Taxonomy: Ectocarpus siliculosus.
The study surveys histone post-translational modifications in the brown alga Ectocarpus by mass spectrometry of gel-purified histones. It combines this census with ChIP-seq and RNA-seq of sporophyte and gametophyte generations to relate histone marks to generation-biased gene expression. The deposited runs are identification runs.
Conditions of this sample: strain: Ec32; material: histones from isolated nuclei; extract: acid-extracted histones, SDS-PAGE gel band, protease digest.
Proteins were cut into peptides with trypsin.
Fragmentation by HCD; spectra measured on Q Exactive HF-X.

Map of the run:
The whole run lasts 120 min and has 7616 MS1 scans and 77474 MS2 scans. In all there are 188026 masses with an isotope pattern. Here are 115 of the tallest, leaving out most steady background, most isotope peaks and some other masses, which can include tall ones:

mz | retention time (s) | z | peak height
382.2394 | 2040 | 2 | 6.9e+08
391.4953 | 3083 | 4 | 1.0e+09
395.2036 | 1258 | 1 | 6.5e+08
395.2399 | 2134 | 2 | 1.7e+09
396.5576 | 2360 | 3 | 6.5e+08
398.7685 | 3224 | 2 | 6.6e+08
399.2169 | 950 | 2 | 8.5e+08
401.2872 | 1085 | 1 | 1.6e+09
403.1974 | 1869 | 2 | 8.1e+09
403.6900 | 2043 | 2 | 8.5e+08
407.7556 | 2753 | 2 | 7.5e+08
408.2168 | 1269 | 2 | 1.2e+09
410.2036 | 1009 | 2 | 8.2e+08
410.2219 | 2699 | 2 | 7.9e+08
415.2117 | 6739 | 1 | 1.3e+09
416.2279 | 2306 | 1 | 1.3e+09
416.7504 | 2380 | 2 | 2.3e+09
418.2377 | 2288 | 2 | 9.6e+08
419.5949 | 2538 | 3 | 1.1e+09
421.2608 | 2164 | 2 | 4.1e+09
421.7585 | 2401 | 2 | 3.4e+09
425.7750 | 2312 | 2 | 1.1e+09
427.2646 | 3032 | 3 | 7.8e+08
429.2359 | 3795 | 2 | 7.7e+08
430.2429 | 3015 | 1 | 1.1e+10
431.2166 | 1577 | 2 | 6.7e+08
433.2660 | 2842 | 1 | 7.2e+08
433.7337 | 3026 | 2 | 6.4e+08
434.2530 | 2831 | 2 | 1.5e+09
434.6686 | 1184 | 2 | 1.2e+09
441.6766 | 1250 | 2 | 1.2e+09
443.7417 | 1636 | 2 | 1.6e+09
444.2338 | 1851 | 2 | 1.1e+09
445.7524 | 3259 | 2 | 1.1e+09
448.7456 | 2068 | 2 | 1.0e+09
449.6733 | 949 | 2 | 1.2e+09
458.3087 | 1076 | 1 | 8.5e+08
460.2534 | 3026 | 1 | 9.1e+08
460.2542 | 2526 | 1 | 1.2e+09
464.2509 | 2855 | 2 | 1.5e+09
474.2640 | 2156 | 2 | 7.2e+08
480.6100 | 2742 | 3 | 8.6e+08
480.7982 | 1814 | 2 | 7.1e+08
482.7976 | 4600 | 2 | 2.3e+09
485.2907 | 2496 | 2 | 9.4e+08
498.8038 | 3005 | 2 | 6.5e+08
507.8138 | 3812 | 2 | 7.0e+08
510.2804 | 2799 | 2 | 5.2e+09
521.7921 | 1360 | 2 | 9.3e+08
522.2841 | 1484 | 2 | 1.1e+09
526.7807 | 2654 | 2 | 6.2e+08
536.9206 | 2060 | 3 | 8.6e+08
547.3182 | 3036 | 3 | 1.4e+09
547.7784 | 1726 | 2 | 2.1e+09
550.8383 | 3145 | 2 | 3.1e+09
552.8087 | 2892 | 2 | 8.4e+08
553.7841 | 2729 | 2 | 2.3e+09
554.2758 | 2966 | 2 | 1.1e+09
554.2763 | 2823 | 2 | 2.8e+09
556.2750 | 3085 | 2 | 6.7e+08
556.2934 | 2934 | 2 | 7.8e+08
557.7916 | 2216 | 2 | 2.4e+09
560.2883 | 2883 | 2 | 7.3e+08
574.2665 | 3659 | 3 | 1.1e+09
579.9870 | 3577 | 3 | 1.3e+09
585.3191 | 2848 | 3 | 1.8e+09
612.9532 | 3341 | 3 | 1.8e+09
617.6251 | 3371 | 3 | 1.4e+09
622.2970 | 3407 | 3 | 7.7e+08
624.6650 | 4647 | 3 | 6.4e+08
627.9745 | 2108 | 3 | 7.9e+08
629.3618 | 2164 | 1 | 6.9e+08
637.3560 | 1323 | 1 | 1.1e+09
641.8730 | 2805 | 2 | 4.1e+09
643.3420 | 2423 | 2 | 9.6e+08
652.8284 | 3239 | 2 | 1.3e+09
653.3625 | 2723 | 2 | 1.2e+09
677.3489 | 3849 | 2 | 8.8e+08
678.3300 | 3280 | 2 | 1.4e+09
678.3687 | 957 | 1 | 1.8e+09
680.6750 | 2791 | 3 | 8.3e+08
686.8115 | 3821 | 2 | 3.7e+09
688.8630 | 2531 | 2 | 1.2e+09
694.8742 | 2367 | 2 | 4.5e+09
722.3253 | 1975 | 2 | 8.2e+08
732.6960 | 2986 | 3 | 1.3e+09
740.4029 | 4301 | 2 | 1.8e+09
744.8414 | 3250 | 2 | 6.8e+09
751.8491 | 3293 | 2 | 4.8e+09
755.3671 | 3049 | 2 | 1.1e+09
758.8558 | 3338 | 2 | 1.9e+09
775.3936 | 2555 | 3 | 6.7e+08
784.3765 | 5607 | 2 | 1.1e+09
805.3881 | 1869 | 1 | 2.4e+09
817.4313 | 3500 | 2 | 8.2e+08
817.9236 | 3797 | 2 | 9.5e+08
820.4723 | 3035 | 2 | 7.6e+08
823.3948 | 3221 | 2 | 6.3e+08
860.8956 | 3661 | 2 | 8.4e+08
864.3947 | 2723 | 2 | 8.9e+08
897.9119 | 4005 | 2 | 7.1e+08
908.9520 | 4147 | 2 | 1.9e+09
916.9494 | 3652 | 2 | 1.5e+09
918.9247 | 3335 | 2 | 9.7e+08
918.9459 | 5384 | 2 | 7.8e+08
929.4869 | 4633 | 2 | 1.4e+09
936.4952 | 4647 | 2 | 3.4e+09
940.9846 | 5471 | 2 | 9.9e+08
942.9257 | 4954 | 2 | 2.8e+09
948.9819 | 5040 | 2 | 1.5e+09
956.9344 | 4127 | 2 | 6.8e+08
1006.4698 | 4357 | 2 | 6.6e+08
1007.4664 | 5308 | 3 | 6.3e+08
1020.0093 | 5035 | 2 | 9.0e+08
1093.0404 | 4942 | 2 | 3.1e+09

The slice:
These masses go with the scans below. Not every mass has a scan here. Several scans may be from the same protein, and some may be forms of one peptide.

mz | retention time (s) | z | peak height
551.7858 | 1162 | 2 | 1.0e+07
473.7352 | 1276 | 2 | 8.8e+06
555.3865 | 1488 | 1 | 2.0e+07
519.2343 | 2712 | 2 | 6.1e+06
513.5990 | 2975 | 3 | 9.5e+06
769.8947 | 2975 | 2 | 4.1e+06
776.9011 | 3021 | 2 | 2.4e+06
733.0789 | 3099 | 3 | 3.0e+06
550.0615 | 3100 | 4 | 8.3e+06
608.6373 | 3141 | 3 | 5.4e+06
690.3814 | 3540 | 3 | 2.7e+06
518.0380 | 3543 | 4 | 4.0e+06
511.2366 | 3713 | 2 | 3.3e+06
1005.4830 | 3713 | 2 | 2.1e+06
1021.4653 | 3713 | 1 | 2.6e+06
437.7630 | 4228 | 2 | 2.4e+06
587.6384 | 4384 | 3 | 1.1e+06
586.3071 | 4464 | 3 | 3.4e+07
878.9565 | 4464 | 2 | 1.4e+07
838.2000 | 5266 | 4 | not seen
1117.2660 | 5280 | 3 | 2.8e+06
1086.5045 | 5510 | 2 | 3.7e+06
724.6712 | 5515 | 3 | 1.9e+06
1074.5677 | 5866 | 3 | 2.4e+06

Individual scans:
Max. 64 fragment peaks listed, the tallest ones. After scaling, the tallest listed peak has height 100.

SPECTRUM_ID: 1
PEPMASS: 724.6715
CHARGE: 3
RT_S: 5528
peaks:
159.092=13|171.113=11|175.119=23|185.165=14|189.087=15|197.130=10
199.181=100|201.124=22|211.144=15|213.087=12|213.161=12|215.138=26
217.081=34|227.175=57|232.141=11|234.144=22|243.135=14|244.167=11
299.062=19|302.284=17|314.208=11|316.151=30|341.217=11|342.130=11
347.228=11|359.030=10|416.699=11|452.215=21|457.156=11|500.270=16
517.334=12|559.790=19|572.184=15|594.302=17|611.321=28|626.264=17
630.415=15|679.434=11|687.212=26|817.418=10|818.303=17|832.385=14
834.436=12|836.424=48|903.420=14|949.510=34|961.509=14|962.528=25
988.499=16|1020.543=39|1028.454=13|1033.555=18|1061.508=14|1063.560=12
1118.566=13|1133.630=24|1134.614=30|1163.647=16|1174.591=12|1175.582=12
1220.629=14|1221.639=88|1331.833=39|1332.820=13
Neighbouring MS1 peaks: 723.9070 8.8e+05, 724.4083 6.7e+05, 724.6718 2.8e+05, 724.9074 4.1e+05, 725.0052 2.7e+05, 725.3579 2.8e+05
Assignment: FQQEIDAAAAVPLPDEDDDL (low)
Protein: GTP-binding nuclear protein (RAN, D7G7A6), if the peptide is right
Fragment annotation: 818.303 y7, 832.385 b7, 903.420 b8, 1028.454 y9

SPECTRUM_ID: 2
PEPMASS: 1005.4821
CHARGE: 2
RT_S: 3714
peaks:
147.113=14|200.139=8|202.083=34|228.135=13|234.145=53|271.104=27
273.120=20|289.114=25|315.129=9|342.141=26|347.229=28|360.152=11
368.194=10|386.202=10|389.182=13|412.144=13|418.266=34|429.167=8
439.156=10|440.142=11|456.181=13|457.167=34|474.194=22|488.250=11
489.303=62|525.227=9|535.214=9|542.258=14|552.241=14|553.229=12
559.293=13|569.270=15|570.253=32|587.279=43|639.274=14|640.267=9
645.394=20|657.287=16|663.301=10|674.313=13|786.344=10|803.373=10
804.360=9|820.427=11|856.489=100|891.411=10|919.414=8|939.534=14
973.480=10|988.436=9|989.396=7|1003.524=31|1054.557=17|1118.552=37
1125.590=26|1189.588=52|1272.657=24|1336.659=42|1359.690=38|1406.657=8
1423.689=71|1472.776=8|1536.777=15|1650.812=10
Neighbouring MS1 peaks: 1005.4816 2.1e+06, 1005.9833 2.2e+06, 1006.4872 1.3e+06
Assignment: not identified

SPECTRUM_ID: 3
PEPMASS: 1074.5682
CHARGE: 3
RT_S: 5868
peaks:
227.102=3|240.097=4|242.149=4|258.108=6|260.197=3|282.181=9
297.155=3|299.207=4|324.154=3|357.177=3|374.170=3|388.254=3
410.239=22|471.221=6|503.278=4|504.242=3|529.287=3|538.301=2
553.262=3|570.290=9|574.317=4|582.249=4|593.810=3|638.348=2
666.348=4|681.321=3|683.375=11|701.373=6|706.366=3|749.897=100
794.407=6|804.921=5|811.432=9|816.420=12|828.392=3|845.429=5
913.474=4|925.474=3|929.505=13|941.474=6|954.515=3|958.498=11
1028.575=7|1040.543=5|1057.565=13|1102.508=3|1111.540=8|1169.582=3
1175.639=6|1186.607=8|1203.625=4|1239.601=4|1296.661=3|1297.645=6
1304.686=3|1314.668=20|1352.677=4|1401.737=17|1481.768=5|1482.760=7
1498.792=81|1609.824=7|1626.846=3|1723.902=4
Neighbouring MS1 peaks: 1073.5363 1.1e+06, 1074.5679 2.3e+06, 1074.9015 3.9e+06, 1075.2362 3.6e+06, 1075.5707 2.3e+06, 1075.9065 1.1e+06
Assignment: LVGDANLQFVEQPALQPPEFVINQADQLK (very high)
Protein: GTP-binding nuclear protein (RAN, D7G7A6)
Fragment annotation: 227.102 int. PE, 240.097 int. EQ-H2O, 242.149 int. LQ, 258.108 int. EQ, 260.197 y2, 282.181 int. PAL, 297.155 int. QPA, 324.154 int. PPE, 357.177 int. VEQ, 374.170 int. PEF, 388.254 y3, 410.239 int. QPAL, 471.221 int. PPEF, 503.278 y4, 504.242 int. QFVE, 553.262 b6-NH3, 570.290 b6, 574.317 y5, 666.348 b7-NH3, 683.375 b7, 701.373 y12++, 749.897 y13++, 794.407 b8-NH3, 804.921 y14-H2O++, 811.432 b8, 816.420 y7, 929.505 y8, 941.474 b9-NH3, 954.515 y17++, 958.498 b9, 1028.575 y9, 1040.543 b10-NH3, 1057.565 b10, 1169.582 b11-NH3, 1175.639 y10, 1186.607 b11, 1296.661 b12-H2O, 1297.645 b12-NH3, 1304.686 y11, 1314.668 b12, 1401.737 y12, 1481.768 y13-NH3, 1482.760 b14, 1498.792 y13, 1609.824 y14-NH3, 1626.846 y14, 1723.902 b16

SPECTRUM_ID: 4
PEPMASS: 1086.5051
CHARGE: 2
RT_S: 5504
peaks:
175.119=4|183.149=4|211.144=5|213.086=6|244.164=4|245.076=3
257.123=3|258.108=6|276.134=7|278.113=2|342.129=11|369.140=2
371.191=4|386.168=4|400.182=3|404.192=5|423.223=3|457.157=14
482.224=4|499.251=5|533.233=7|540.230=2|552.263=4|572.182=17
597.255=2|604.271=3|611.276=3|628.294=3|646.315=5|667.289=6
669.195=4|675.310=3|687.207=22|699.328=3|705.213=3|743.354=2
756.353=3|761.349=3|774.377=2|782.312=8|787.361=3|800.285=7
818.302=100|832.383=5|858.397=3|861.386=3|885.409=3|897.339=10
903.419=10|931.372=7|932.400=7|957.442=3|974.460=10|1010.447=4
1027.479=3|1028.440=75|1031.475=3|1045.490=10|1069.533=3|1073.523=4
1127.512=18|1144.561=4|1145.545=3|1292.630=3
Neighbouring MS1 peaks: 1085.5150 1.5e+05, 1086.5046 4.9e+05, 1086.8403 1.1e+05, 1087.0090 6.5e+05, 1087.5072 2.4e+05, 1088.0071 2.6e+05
Assignment: FQQEIDAAAAVPLPDEDDDL (very high)
Protein: GTP-binding nuclear protein (RAN, D7G7A6)
Fragment annotation: 183.149 int. PL-CO, 211.144 int. PL, 213.086 int. PD, 245.076 int. DE, 257.123 int. QQ, 258.108 int. QE, 276.134 b2, 342.129 int. PDE, 371.191 int. QEI, 386.168 int. QQE, 404.192 b3, 423.223 int. PLPD, 457.157 int. PDED, 499.251 int. QQEI, 533.233 b4, 552.263 int. PLPDE, 572.182 int. PDEDD, 646.315 b5, 667.289 int. PLPDED, 687.207 int. PDEDDD, 761.349 b6, 800.285 y7-H2O, 818.302 y7, 832.383 b7, 885.409 b8-H2O, 903.419 b8, 974.460 b9, 1027.479 b10-H2O, 1028.440 y9, 1045.490 b10, 1127.512 y10, 1144.561 b11

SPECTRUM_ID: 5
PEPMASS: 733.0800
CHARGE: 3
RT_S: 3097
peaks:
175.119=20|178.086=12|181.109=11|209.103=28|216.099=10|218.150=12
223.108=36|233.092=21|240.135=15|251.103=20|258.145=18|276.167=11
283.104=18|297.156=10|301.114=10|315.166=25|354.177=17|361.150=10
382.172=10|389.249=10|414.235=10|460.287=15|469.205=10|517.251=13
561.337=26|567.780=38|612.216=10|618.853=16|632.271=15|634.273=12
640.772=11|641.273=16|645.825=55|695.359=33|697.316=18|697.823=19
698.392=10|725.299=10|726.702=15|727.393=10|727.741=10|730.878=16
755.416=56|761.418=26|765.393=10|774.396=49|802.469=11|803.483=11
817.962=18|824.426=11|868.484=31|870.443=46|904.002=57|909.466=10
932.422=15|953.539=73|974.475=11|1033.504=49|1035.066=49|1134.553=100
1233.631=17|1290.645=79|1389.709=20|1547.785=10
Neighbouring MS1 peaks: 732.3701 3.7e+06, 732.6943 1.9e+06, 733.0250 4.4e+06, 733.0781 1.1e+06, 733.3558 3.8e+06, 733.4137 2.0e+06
Assignment: KYVATLGVEVRPLPFHTNR (high)
Protein: GTP-binding nuclear protein (RAN, D7G7A6)
Fragment annotation: 175.119 y1, 618.853 y10++, 761.418 y13++, 817.962 y14++, 868.484 y15++, 904.002 y16++, 953.539 y17++, 1035.066 y18++
Looks chimeric with: YSQGNVSAVGVTYDGHTALTR (3+), giving 251.103 b2, 276.167 y2, 389.249 y3, 460.287 y4, 561.337 y5, 698.392 y6, 755.416 y7, 870.443 y8, 1033.504 y9, 1134.553 y10, 1233.631 y11, 1290.645 y12, 1389.709 y13, 1547.785 y15

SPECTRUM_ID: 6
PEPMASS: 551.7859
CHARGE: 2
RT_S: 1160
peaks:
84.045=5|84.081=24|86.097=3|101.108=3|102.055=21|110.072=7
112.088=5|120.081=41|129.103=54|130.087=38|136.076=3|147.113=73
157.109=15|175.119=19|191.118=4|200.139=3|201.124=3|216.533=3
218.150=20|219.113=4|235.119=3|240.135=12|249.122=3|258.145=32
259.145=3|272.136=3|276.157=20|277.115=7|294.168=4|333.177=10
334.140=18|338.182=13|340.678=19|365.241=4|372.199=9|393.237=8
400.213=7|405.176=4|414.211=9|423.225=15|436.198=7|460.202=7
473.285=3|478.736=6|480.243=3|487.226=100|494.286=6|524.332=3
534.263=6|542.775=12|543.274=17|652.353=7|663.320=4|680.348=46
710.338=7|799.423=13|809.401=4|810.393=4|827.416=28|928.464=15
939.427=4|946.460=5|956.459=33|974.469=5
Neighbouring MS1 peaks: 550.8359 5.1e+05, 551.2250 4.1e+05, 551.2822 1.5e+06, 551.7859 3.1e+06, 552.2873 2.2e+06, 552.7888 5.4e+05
Assignment: RHVTGEFEK (very high)
Protein: GTP-binding nuclear protein (RAN, D7G7A6)
Fragment annotation: 84.045 immonium E-H2O, 84.081 immonium K-NH3, 101.108 immonium K, 102.055 immonium E, 110.072 immonium H, 112.088 immonium R-NH3, 120.081 immonium F, 129.103 y1-H2O, 130.087 y1-NH3, 147.113 y1, 201.124 int. VT, 258.145 y2-H2O, 276.157 y2, 294.168 b2, 334.140 int. GEF, 338.182 int. HVT, 340.678 b6++, 365.241 a3, 393.237 b3, 414.211 b7++, 423.225 y3, 478.736 b8++, 494.286 b4, 534.263 y4-H2O, 542.775 parent-H2O++, 543.274 parent-NH3++, 652.353 a6, 663.320 b6-NH3, 680.348 b6, 710.338 y6, 799.423 a7, 809.401 y7, 810.393 b7-NH3, 827.416 b7, 928.464 y8-H2O, 939.427 b8-NH3, 946.460 y8, 956.459 b8

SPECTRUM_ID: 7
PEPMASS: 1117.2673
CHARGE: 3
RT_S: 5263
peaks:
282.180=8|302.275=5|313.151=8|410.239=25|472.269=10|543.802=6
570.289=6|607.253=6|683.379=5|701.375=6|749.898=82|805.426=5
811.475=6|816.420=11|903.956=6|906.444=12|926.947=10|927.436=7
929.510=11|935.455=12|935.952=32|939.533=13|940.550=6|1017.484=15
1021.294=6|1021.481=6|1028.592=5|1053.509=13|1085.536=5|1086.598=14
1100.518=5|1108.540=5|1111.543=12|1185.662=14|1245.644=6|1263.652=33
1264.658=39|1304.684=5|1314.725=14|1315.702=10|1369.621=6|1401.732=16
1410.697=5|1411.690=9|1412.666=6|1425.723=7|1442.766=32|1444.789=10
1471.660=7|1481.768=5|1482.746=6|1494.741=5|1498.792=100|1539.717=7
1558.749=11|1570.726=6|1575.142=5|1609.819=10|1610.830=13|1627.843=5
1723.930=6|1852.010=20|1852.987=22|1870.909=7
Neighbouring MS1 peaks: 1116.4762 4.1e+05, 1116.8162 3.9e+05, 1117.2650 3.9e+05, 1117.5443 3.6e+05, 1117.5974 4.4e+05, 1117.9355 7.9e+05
Against scan 3, this peptide measures about 128.10 Da heavier. Recurring here: scan 3's y7, y8, y9, y11, y12, y12++, y13 and y13++. Shifted by that mass: scan 3's b7 to 811.475 (b8 here), b8 to 939.533 (b9 here), b9 to 1086.598 (b10 here), b10 to 1185.662 (b11 here), b11 to 1314.725 (b12 here).
Assignment: KLVGDANLQFVEQPALQPPEFVINQADQLK (very high)
Protein: GTP-binding nuclear protein (RAN, D7G7A6)
Fragment annotation: 282.180 int. PAL, 410.239 int. QPAL, 543.802 b10++, 570.289 int. PPEFV, 683.379 int. PPEFVI, 701.375 y12++, 749.898 y13++, 805.426 y14-NH3++, 811.475 b8, 816.420 y7, 929.510 y8, 939.533 b9, 1028.592 y9, 1086.598 b10, 1185.662 b11, 1304.684 y11, 1314.725 b12, 1315.702 b24-H2O++, 1401.732 y12, 1425.723 b13-NH3, 1442.766 b13, 1481.768 b27++, 1498.792 y13, 1609.819 y14-NH3, 1610.830 b15, 1723.930 b16, 1852.010 b17

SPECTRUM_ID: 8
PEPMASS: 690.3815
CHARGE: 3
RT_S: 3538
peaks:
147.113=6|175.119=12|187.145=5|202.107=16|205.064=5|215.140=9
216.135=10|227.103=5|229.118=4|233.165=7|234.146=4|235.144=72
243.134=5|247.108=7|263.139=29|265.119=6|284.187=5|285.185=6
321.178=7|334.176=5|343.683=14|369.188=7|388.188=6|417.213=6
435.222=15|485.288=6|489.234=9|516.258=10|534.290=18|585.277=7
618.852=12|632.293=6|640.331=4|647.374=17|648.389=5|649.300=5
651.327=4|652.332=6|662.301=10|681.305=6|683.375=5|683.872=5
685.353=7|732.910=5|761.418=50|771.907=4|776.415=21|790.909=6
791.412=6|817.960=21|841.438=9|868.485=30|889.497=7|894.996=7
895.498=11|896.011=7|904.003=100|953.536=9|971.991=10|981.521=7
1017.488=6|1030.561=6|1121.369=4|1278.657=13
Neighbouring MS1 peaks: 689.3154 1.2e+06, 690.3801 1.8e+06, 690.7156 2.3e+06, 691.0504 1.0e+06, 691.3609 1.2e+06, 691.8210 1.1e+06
Relative to scan 5, this peptide measures about 128.10 Da lighter. The peaks in common include that scan's y1, y10++, y13++, y14++, y15++, y16++ and y17++.
Assignment: YVATLGVEVRPLPFHTNR (very high)
Protein: GTP-binding nuclear protein (RAN, D7G7A6)
Fragment annotation: 175.119 y1, 187.145 int. TL-CO, 215.140 int. TL, 229.118 int. VE, 235.144 a2, 263.139 b2, 334.176 b3, 417.213 b4-H2O, 435.222 b4, 618.852 y10++, 683.375 y11++, 683.872 y11++ M+1, 732.910 y12++, 761.418 y13++, 817.960 y14++, 868.485 y15++, 894.996 y16-H2O++, 895.498 y16-H2O++ M+1, 904.003 y16++, 953.536 y17++, 981.521 y8

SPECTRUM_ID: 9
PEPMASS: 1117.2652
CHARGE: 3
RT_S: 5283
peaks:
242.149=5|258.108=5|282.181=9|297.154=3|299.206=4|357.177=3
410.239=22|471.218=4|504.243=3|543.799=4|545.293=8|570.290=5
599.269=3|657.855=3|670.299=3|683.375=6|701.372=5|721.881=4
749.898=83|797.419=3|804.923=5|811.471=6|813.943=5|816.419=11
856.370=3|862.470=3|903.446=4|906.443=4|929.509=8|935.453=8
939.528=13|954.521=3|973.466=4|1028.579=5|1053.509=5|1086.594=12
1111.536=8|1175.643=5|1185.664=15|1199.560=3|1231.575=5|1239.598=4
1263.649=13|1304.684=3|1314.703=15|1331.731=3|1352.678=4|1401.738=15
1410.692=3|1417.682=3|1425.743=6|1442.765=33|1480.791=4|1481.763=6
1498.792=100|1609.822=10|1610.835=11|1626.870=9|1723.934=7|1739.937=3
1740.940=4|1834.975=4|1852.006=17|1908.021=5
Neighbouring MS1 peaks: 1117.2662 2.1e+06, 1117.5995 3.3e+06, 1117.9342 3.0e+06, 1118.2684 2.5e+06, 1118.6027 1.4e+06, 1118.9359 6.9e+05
The same precursor as scan 7 and at about the same time. Recurring here: scan 7's y7, y8, y9, y11, y12, y12++, y13 and y13++.
Assignment: KLVGDANLQFVEQPALQPPEFVINQADQLK (very high)
Protein: GTP-binding nuclear protein (RAN, D7G7A6)
Fragment annotation: 242.149 int. LQ, 258.108 int. EQ, 282.181 int. PAL, 297.154 int. QPA, 357.177 int. VEQ, 410.239 int. QPAL, 504.243 int. QFVE, 543.799 b10++, 570.290 int. PPEFV, 657.855 b12++, 683.375 int. PPEFVI, 701.372 y12++, 721.881 b13++, 749.898 y13++, 797.419 b15-NH3++, 804.923 y14-H2O++, 811.471 b8, 816.419 y7, 862.470 b16++, 929.509 y8, 939.528 b9, 954.521 y17++, 1028.579 y9, 1086.594 b10, 1175.643 y10, 1185.664 b11, 1304.684 y11, 1314.703 b12, 1401.738 y12, 1425.743 b13-NH3, 1442.765 b13, 1480.791 y13-H2O, 1481.763 b27++, 1498.792 y13, 1609.822 y14-NH3, 1610.835 b15, 1626.870 y14, 1723.934 b16, 1739.937 y15, 1740.940 y15 M+1, 1834.975 b17-NH3, 1852.006 b17, 1908.021 y17

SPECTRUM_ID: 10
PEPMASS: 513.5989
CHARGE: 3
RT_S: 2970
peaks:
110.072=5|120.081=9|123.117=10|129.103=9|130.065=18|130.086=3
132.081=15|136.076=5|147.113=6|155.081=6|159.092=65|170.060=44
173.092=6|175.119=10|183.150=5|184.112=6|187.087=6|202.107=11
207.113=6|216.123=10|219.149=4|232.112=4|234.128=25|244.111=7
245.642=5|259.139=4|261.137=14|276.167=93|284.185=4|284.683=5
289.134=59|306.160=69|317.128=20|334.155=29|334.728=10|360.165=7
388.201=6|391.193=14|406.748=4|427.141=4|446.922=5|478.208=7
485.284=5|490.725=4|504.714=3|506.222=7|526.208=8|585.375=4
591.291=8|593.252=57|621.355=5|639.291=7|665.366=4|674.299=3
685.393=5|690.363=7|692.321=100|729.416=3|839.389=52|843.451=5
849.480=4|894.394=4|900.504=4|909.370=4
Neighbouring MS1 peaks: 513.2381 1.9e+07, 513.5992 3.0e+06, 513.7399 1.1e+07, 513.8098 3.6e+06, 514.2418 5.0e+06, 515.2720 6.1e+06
Assignment: VC(cam)EHIPIVLC(cam)GNK (high)
Protein: GTP-binding nuclear protein (RAN, D7G7A6)
Fragment annotation: 110.072 immonium H, 129.103 y1-H2O, 130.086 y1-NH3, 147.113 y1, 232.112 a2, 478.208 y4, 526.208 b4, 591.291 y5, 639.291 b5, 690.363 y6, 900.504 y8
Looks chimeric with: WFVSDDTR (2+), giving 175.119 y1, 276.167 y2, 334.155 b2, 391.193 y3, 506.222 y4, 593.252 y5, 692.321 y6, 839.389 y7

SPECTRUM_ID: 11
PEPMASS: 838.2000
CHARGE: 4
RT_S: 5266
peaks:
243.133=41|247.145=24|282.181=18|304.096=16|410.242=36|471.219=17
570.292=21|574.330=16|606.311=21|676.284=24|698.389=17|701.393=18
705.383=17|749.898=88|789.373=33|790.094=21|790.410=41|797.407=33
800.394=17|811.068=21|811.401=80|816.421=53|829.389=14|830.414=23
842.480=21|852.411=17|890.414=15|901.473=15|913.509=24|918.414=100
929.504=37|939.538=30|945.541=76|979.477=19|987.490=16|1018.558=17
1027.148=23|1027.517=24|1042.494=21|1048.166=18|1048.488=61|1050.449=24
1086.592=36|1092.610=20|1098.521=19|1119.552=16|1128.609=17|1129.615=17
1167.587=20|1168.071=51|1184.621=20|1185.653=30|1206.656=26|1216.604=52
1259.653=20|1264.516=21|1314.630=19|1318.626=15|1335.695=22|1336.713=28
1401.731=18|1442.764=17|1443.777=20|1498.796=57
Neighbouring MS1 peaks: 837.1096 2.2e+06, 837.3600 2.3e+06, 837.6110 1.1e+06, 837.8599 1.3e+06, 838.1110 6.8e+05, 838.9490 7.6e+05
Same neutral mass as scan 9, at another charge and at about the same time. The peaks in common include scan 9's b10, b11, b13, y7, y8, y12, y13 and y13++.
Assignment: KLVGDANLQFVEQPALQPPEFVINQADQLK (high)
Protein: GTP-binding nuclear protein (RAN, D7G7A6)
Fragment annotation: 282.181 int. PAL, 410.242 int. QPAL, 570.292 int. PPEFV, 574.330 y5, 698.389 b7, 749.898 y13++, 797.407 b15-NH3++, 816.421 y7, 929.504 y8, 939.538 b9, 1018.558 y18++, 1086.592 b10, 1185.653 b11, 1401.731 y12, 1442.764 b13, 1443.777 b13 M+1, 1498.796 y13

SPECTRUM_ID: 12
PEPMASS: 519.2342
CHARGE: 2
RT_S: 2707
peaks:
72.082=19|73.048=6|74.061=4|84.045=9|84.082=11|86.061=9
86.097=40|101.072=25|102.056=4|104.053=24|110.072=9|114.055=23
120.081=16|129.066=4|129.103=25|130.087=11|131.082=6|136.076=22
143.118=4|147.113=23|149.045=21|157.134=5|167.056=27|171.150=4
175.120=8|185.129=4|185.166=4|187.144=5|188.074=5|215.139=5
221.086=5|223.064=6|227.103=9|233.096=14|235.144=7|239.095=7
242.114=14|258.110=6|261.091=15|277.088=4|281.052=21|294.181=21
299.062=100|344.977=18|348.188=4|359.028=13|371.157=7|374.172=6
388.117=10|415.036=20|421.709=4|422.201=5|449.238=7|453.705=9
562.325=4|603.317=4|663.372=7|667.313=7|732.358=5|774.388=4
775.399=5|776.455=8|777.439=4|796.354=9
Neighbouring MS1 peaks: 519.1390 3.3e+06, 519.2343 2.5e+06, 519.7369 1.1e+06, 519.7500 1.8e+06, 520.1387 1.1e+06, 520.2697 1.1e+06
Assignment: (ac)-AQEM(ox)PEFK (very high)
Protein: GTP-binding nuclear protein (RAN, D7G7A6)
Fragment annotation: 84.045 immonium E-H2O, 84.082 immonium K-NH3, 86.061 a1, 101.072 immonium Q, 102.056 immonium E, 104.053 immonium M, 114.055 b1, 120.081 immonium F, 129.103 y1-H2O, 130.087 y1-NH3, 147.113 y1, 242.114 b2, 294.181 y2, 371.157 b3, 453.705 y7-H2O++, 603.317 y5-CH4SO, 667.313 y5, 732.358 y6-CH4SO, 796.354 y6
Looks chimeric with: MELTITGSGK (2+), giving 261.091 b2, 348.188 y4, 374.172 b3, 449.238 y5, 562.325 y6, 663.372 y7, 776.455 y8

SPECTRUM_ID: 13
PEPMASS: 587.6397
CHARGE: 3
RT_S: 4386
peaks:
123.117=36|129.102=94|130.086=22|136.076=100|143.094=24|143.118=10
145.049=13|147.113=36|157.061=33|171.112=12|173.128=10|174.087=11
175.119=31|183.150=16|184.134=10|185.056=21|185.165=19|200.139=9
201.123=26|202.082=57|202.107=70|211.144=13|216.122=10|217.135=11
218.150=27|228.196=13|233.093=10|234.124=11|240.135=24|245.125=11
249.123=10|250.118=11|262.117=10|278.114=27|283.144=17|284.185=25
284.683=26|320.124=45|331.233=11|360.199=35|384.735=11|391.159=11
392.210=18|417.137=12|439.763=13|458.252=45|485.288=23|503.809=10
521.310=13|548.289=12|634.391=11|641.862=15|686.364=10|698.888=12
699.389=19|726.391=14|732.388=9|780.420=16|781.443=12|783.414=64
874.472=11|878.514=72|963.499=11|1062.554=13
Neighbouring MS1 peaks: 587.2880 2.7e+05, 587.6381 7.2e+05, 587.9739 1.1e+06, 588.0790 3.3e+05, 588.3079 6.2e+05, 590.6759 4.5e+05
Assignment: SNYNFEKPFLW(kyn)LAK (high)
Protein: GTP-binding nuclear protein (RAN, D7G7A6)
Fragment annotation: 129.102 y1-H2O, 130.086 y1-NH3, 136.076 immonium Y, 147.113 y1, 174.087 a2, 185.056 b2-NH3, 200.139 y2-H2O, 201.123 y2-NH3, 202.082 b2, 218.150 y2, 331.233 y3, 391.159 int. NFE, 439.763 y7++, 503.809 y8++, 521.310 y4, 548.289 int. PFLW(kyn), 634.391 y5, 641.862 y10++, 698.888 y11++, 699.389 y11++ M+1, 780.420 y12++, 878.514 y7

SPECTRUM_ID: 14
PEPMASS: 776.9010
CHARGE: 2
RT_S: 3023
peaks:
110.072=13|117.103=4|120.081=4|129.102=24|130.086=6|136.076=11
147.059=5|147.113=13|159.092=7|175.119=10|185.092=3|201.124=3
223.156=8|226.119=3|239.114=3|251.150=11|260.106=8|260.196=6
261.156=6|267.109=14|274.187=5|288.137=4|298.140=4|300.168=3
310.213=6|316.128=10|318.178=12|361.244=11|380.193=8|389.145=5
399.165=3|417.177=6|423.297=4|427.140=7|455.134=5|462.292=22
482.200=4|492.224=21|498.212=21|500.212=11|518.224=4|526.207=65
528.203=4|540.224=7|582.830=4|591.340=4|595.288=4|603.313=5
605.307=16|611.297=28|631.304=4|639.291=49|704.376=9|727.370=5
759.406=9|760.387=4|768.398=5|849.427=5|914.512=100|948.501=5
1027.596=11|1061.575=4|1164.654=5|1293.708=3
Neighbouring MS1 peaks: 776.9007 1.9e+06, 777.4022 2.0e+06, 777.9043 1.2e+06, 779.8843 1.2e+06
Against scan 10, the neutral mass is about 14.01 Da heavier. Shared peaks include scan 10's b4, b5 and y1. Moved by the same mass: that scan's y4 to 492.224, y5 to 605.307, y6 to 704.376, y8 to 914.512.
Assignment: VC(cam)EHIPIVLC(pam)GNK (high)
Protein: GTP-binding nuclear protein (RAN, D7G7A6)
Fragment annotation: 110.072 immonium H, 129.102 y1-H2O, 130.086 y1-NH3, 147.113 y1, 223.156 int. HI-CO, 239.114 int. EH-CO, 251.150 int. HI, 260.106 b2, 261.156 y2, 267.109 int. EH, 288.137 int. LC(pam), 300.168 y3-H2O, 310.213 int. PIV, 318.178 y3, 380.193 int. EHI, 389.145 b3, 423.297 int. IPIV, 427.140 int. C(cam)EH, 492.224 y4, 498.212 a4, 526.207 b4, 540.224 int. C(cam)EHI, 582.830 y10++, 605.307 y5, 611.297 a5, 639.291 b5, 704.376 y6, 727.370 y12++, 849.427 b7, 914.512 y8, 948.501 b8, 1027.596 y9, 1061.575 b9, 1164.654 y10, 1293.708 y11

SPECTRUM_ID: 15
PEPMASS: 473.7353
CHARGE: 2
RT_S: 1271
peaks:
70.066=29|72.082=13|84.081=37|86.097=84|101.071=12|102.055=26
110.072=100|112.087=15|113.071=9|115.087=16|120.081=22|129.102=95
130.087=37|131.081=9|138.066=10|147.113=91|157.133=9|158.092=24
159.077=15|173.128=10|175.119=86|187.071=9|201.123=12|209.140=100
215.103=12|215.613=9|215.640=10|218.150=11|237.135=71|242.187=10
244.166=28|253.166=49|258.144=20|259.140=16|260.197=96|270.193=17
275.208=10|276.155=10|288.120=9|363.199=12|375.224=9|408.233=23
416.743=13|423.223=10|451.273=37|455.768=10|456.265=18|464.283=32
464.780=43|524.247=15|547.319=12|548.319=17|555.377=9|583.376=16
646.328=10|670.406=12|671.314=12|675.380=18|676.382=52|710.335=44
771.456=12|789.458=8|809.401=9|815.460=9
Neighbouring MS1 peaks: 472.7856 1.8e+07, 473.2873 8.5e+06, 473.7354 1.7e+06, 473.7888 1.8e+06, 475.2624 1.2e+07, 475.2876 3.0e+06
Compared with scan 6, the neutral mass is about 156.10 Da lighter. Recurring here: scan 6's y1, y2, y3, y6 and y7. Moved by the same mass: scan 6's b3 to 237.135 (b2 here), b6 to 524.247 (b5 here), b7 to 671.314 (b6 here).
Assignment: HVTGEFEK (very high)
Protein: GTP-binding nuclear protein (RAN, D7G7A6)
Fragment annotation: 72.082 immonium V, 84.081 immonium K-NH3, 102.055 immonium E, 110.072 immonium H, 120.081 immonium F, 129.102 y1-H2O, 130.087 y1-NH3, 147.113 y1, 209.140 a2, 237.135 b2, 258.144 y2-H2O, 276.155 y2, 288.120 int. TGE, 423.223 y3, 524.247 b5, 671.314 b6, 710.335 y6, 809.401 y7

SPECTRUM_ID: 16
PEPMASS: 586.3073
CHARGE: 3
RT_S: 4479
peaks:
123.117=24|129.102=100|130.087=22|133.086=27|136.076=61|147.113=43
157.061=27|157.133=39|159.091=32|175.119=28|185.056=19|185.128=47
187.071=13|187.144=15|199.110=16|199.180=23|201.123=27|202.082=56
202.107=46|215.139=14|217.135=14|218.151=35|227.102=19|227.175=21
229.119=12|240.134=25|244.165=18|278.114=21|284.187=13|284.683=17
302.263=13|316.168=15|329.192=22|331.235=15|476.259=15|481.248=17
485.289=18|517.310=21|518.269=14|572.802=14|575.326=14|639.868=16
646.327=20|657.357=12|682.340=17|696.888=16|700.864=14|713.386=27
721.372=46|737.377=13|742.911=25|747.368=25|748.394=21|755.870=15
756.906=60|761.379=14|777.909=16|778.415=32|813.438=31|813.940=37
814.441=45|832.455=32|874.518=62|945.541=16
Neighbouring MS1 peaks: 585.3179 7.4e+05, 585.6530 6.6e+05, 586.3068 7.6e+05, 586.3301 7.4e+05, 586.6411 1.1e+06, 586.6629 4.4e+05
Relative to scan 13, this peptide measures about 4.00 Da lighter. Shared peaks include scan 13's b2, y1, y2 and y3. Shifted by that mass, divided by the ion's charge: scan 13's y4 to 517.310, y7 to 874.518, y10++ to 639.868, y11++ to 696.888, y12++ to 778.415.
Assignment: SNYNFEKPFLWLAK (very high)
Protein: GTP-binding nuclear protein (RAN, D7G7A6)
Fragment annotation: 129.102 y1-H2O, 130.087 y1-NH3, 136.076 immonium Y, 147.113 y1, 159.091 immonium W, 185.056 b2-NH3, 201.123 y2-NH3, 202.082 b2, 218.151 y2, 331.235 y3, 517.310 y4, 639.868 y10++, 696.888 y11++, 761.379 b12-H2O++, 778.415 y12++, 874.518 y7

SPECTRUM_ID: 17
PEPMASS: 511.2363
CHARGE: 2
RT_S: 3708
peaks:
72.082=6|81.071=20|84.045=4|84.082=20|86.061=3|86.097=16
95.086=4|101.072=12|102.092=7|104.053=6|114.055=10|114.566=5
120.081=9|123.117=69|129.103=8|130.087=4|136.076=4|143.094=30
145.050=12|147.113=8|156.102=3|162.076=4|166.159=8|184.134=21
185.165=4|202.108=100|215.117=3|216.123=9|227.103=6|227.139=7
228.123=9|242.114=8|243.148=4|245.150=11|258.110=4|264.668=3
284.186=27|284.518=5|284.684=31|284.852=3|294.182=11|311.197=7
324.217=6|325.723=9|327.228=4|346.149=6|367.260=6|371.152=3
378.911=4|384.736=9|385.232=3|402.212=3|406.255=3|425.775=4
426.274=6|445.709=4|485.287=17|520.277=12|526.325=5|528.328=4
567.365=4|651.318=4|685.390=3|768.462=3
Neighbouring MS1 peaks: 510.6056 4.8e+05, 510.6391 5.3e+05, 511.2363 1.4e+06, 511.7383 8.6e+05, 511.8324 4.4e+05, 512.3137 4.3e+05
Against scan 12, the neutral mass is about 16.00 Da lighter. The peaks in common include scan 12's b1, b2, y1 and y2. Shifted by that mass: scan 12's y5 to 651.318.
Assignment: (ac)-AQEMPEFK (high)
Protein: GTP-binding nuclear protein (RAN, D7G7A6)
Fragment annotation: 84.045 immonium E-H2O, 84.082 immonium K-NH3, 86.061 a1, 101.072 immonium Q, 104.053 immonium M, 114.055 b1, 120.081 immonium F, 129.103 y1-H2O, 130.087 y1-NH3, 147.113 y1, 242.114 b2, 294.182 y2, 445.709 y7-H2O++, 520.277 y4, 651.318 y5

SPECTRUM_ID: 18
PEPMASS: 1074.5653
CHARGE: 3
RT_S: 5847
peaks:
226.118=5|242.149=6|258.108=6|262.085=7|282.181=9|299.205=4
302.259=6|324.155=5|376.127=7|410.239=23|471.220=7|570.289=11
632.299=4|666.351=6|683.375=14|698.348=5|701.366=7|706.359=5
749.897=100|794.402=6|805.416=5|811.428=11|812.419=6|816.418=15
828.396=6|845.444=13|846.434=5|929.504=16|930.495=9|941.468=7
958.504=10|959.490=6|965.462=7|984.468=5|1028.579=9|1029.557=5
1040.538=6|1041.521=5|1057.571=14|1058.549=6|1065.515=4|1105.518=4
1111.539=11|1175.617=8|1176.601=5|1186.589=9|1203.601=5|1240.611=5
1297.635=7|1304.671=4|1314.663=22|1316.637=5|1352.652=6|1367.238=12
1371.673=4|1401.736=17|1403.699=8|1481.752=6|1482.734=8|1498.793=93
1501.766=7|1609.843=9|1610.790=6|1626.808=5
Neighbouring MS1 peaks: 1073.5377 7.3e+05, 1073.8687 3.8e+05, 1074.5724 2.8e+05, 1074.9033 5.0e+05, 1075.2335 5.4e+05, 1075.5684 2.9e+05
Same precursor as scan 3 and at about the same time. Shared peaks include scan 3's y7, y8, y9, y11, y12, y12++, y13 and y13++.
Assignment: LVGDANLQFVEQPALQPPEFVINQADQLK (very high)
Protein: GTP-binding nuclear protein (RAN, D7G7A6)
Fragment annotation: 226.118 int. QP, 242.149 int. LQ, 258.108 int. EQ, 282.181 int. PAL, 324.155 int. PPE, 410.239 int. QPAL, 471.220 int. PPEF, 570.289 b6, 666.351 b7-NH3, 683.375 b7, 701.366 y12++, 749.897 y13++, 794.402 b8-NH3, 805.416 y14-NH3++, 811.428 b8, 816.418 y7, 929.504 y8, 941.468 b9-NH3, 958.504 b9, 1028.579 y9, 1040.538 b10-NH3, 1057.571 b10, 1186.589 b11, 1297.635 b12-NH3, 1304.671 y11, 1314.663 b12, 1401.736 y12, 1481.752 y13-NH3, 1482.734 b14, 1498.793 y13, 1609.843 y14-NH3

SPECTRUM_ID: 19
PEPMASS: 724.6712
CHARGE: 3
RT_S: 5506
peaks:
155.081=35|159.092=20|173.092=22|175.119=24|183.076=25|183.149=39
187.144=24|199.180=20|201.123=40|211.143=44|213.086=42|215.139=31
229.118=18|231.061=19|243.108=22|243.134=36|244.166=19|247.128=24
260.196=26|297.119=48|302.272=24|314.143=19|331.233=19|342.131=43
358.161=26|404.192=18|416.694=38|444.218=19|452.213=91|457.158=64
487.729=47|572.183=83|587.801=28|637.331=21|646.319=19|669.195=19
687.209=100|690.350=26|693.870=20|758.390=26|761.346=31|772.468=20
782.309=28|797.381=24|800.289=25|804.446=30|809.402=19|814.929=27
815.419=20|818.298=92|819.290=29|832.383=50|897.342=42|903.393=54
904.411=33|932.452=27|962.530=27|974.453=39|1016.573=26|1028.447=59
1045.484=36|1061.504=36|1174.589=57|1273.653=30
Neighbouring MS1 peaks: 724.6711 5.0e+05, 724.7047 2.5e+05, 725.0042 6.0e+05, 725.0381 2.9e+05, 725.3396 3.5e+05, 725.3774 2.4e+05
Same neutral mass as scan 4, in a different charge state and at about the same time. Recurring here: scan 4's b3, b5, b6, b7, b9, b10, y7 and y9.
Assignment: FQQEIDAAAAVPLPDEDDDL (high)
Protein: GTP-binding nuclear protein (RAN, D7G7A6)
Fragment annotation: 229.118 y2-H2O, 247.128 y2, 404.192 b3, 646.319 b5, 761.346 b6, 800.289 y7-H2O, 818.298 y7, 832.383 b7, 974.453 b9, 1028.447 y9, 1045.484 b10

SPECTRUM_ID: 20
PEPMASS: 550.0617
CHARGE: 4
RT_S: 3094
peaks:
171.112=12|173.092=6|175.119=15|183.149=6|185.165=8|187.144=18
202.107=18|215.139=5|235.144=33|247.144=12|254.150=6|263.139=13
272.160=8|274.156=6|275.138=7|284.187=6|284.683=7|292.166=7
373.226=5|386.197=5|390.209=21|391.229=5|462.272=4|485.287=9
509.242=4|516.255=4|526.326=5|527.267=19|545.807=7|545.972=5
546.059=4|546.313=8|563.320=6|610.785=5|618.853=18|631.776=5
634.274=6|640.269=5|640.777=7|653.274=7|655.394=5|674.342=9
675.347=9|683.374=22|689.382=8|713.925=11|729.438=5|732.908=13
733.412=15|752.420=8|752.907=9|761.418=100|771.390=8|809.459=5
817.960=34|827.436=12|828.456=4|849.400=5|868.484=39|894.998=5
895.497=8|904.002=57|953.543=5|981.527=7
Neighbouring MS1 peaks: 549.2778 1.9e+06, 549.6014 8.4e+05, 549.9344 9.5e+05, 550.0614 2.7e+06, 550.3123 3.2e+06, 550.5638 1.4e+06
The same neutral mass as scan 5, at another charge and at about the same time. The peaks in common include that scan's y1, y10++, y13++, y14++, y15++, y16++ and y17++.
Assignment: KYVATLGVEVRPLPFHTNR (very high)
Protein: GTP-binding nuclear protein (RAN, D7G7A6)
Fragment annotation: 171.112 int. VA, 173.092 int. AT, 175.119 y1, 187.144 int. TL-CO, 215.139 int. TL, 235.144 int. YV-CO, 254.150 int. VAT-H2O, 263.139 int. YV, 272.160 int. VAT, 274.156 b2-H2O, 275.138 b2-NH3, 292.166 b2, 373.226 b3-H2O, 386.197 y6++, 390.209 y3, 462.272 b4, 527.267 y4, 545.807 parent-NH3++++, 546.059 parent-NH3++++ M+1, 546.313 parent-NH3++++ M+2, 563.320 b5, 618.853 y10++, 674.342 y5, 683.374 y11++, 713.925 b13++, 732.908 y12++, 733.412 y12++ M+1, 752.420 y13-H2O++, 752.907 y13-NH3++, 761.418 y13++, 771.390 y6, 817.960 y14++, 868.484 y15++, 894.998 y16-H2O++, 895.497 y16-H2O++ M+1, 904.002 y16++, 953.543 y17++, 981.527 y8

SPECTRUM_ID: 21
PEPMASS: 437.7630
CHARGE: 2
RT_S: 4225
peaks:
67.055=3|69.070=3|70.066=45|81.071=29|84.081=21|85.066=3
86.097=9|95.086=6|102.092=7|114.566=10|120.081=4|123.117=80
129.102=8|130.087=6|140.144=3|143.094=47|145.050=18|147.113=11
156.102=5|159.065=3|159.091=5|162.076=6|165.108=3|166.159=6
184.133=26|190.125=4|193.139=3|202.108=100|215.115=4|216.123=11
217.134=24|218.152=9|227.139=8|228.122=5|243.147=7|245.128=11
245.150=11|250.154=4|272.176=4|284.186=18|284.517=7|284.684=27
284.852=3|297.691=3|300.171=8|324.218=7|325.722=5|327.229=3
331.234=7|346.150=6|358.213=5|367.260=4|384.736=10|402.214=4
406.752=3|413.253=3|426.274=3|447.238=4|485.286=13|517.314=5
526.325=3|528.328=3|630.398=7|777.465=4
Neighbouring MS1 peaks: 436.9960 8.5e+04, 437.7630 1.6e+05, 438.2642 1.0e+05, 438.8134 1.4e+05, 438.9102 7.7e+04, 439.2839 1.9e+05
Relative to scan 16, the neutral mass is about 882.39 Da lighter. The peaks in common include that scan's y1, y2, y3 and y4.
Assignment: PFLWLAK (high)
Protein: GTP-binding nuclear protein (RAN, D7G7A6)
Fragment annotation: 70.066 immonium P, 84.081 immonium K-NH3, 86.097 immonium L/I, 120.081 immonium F, 129.102 y1-H2O, 130.087 y1-NH3, 147.113 y1, 159.091 immonium W, 217.134 a2, 218.152 y2, 245.128 b2, 331.234 y3, 358.213 b3, 413.253 int. LWL, 447.238 int. FLW, 517.314 y4, 630.398 y5, 777.465 y6

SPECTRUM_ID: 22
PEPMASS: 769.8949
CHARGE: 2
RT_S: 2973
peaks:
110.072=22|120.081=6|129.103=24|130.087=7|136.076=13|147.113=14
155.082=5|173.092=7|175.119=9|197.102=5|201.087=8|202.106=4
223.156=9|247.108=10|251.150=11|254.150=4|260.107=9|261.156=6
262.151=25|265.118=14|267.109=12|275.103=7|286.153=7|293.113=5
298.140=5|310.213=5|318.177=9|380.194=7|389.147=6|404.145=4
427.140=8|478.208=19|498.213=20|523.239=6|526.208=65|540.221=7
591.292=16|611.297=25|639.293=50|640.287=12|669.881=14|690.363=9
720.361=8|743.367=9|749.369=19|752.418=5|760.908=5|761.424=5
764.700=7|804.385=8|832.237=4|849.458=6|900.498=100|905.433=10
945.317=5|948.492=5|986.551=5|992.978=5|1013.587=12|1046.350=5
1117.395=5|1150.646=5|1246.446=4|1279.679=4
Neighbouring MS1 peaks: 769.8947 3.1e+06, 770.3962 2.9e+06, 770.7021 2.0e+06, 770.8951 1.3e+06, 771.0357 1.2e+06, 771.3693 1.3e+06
The same neutral mass as scan 10, at another charge and at about the same time. The peaks in common include that scan's b4, b5, y1, y4, y5, y6 and y8.
Assignment: VC(cam)EHIPIVLC(cam)GNK (very high)
Protein: GTP-binding nuclear protein (RAN, D7G7A6)
Fragment annotation: 110.072 immonium H, 129.103 y1-H2O, 130.087 y1-NH3, 147.113 y1, 223.156 int. HI-CO, 251.150 int. HI, 260.107 b2, 261.156 y2, 267.109 int. EH, 310.213 int. PIV, 318.177 y3, 380.194 int. EHI, 389.147 b3, 427.140 int. C(cam)EH, 478.208 y4, 498.213 a4, 526.208 b4, 540.221 int. C(cam)EHI, 591.292 y5, 611.297 a5, 639.293 b5, 690.363 y6, 720.361 y12++, 900.498 y8, 948.492 b8, 1013.587 y9, 1150.646 y10, 1279.679 y11

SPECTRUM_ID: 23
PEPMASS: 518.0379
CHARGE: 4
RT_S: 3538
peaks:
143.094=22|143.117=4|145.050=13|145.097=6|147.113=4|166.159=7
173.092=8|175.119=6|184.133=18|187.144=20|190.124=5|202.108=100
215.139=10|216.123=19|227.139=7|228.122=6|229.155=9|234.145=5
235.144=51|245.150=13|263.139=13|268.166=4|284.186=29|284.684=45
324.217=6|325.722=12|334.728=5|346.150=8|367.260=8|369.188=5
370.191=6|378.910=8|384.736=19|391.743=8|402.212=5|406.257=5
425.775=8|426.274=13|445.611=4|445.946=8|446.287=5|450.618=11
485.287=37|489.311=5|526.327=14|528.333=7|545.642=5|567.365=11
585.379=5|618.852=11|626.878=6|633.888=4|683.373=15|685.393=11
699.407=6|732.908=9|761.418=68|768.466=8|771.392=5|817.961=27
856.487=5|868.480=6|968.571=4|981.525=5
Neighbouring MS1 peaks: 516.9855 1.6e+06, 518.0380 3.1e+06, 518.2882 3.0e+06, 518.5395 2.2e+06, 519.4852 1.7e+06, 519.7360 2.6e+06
The same neutral mass as scan 8, in a different charge state and at about the same time. Shared peaks include scan 8's y1, y8, y10++, y11++, y12++, y13++, y14++ and y15++.
Assignment: YVATLGVEVRPLPFHTNR (very high)
Protein: GTP-binding nuclear protein (RAN, D7G7A6)
Fragment annotation: 175.119 y1, 235.144 a2, 263.139 b2, 545.642 y14+++, 618.852 y10++, 683.373 y11++, 732.908 y12++, 761.418 y13++, 771.392 y6, 817.961 y14++, 868.480 y15++, 981.525 y8

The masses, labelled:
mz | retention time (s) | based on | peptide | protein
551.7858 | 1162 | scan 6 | RHVTGEFEK | RAN
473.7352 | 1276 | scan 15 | HVTGEFEK | RAN
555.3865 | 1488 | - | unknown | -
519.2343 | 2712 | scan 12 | (ac)-AQEM(ox)PEFK | RAN
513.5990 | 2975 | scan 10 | VC(cam)EHIPIVLC(cam)GNK | RAN
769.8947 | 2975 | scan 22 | VC(cam)EHIPIVLC(cam)GNK | RAN
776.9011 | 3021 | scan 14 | VC(cam)EHIPIVLC(pam)GNK | RAN
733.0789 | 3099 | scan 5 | KYVATLGVEVRPLPFHTNR | RAN
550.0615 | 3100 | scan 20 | KYVATLGVEVRPLPFHTNR | RAN
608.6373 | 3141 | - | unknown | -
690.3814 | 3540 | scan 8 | YVATLGVEVRPLPFHTNR | RAN
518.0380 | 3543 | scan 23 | YVATLGVEVRPLPFHTNR | RAN
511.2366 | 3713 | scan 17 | (ac)-AQEMPEFK | RAN
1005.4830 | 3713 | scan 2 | unknown | -
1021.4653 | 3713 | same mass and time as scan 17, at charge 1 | (ac)-AQEMPEFK | RAN
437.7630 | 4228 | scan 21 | PFLWLAK | RAN
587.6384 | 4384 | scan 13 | SNYNFEKPFLW(kyn)LAK | RAN
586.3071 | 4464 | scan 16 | SNYNFEKPFLWLAK | RAN
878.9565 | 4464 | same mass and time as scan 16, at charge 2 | SNYNFEKPFLWLAK | RAN
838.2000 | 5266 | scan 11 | KLVGDANLQFVEQPALQPPEFVINQADQLK | RAN
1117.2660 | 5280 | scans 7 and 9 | KLVGDANLQFVEQPALQPPEFVINQADQLK | RAN
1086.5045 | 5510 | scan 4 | FQQEIDAAAAVPLPDEDDDL | RAN
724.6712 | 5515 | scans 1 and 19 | FQQEIDAAAAVPLPDEDDDL | RAN
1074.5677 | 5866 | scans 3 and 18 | LVGDANLQFVEQPALQPPEFVINQADQLK | RAN

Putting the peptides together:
- Scans 3, 4, 5, 6, 7, 8, 9, 10, 11, 12, 13, 14, 15, 16, 17, 18, 19, 20, 21, 22 and 23: 11 peptides of GTP-binding nuclear protein (RAN, D7G7A6). These scans cover residues 2-9, 26-53, 108-120 and 150-213 of its 213 residues. Scan 1 may belong here too.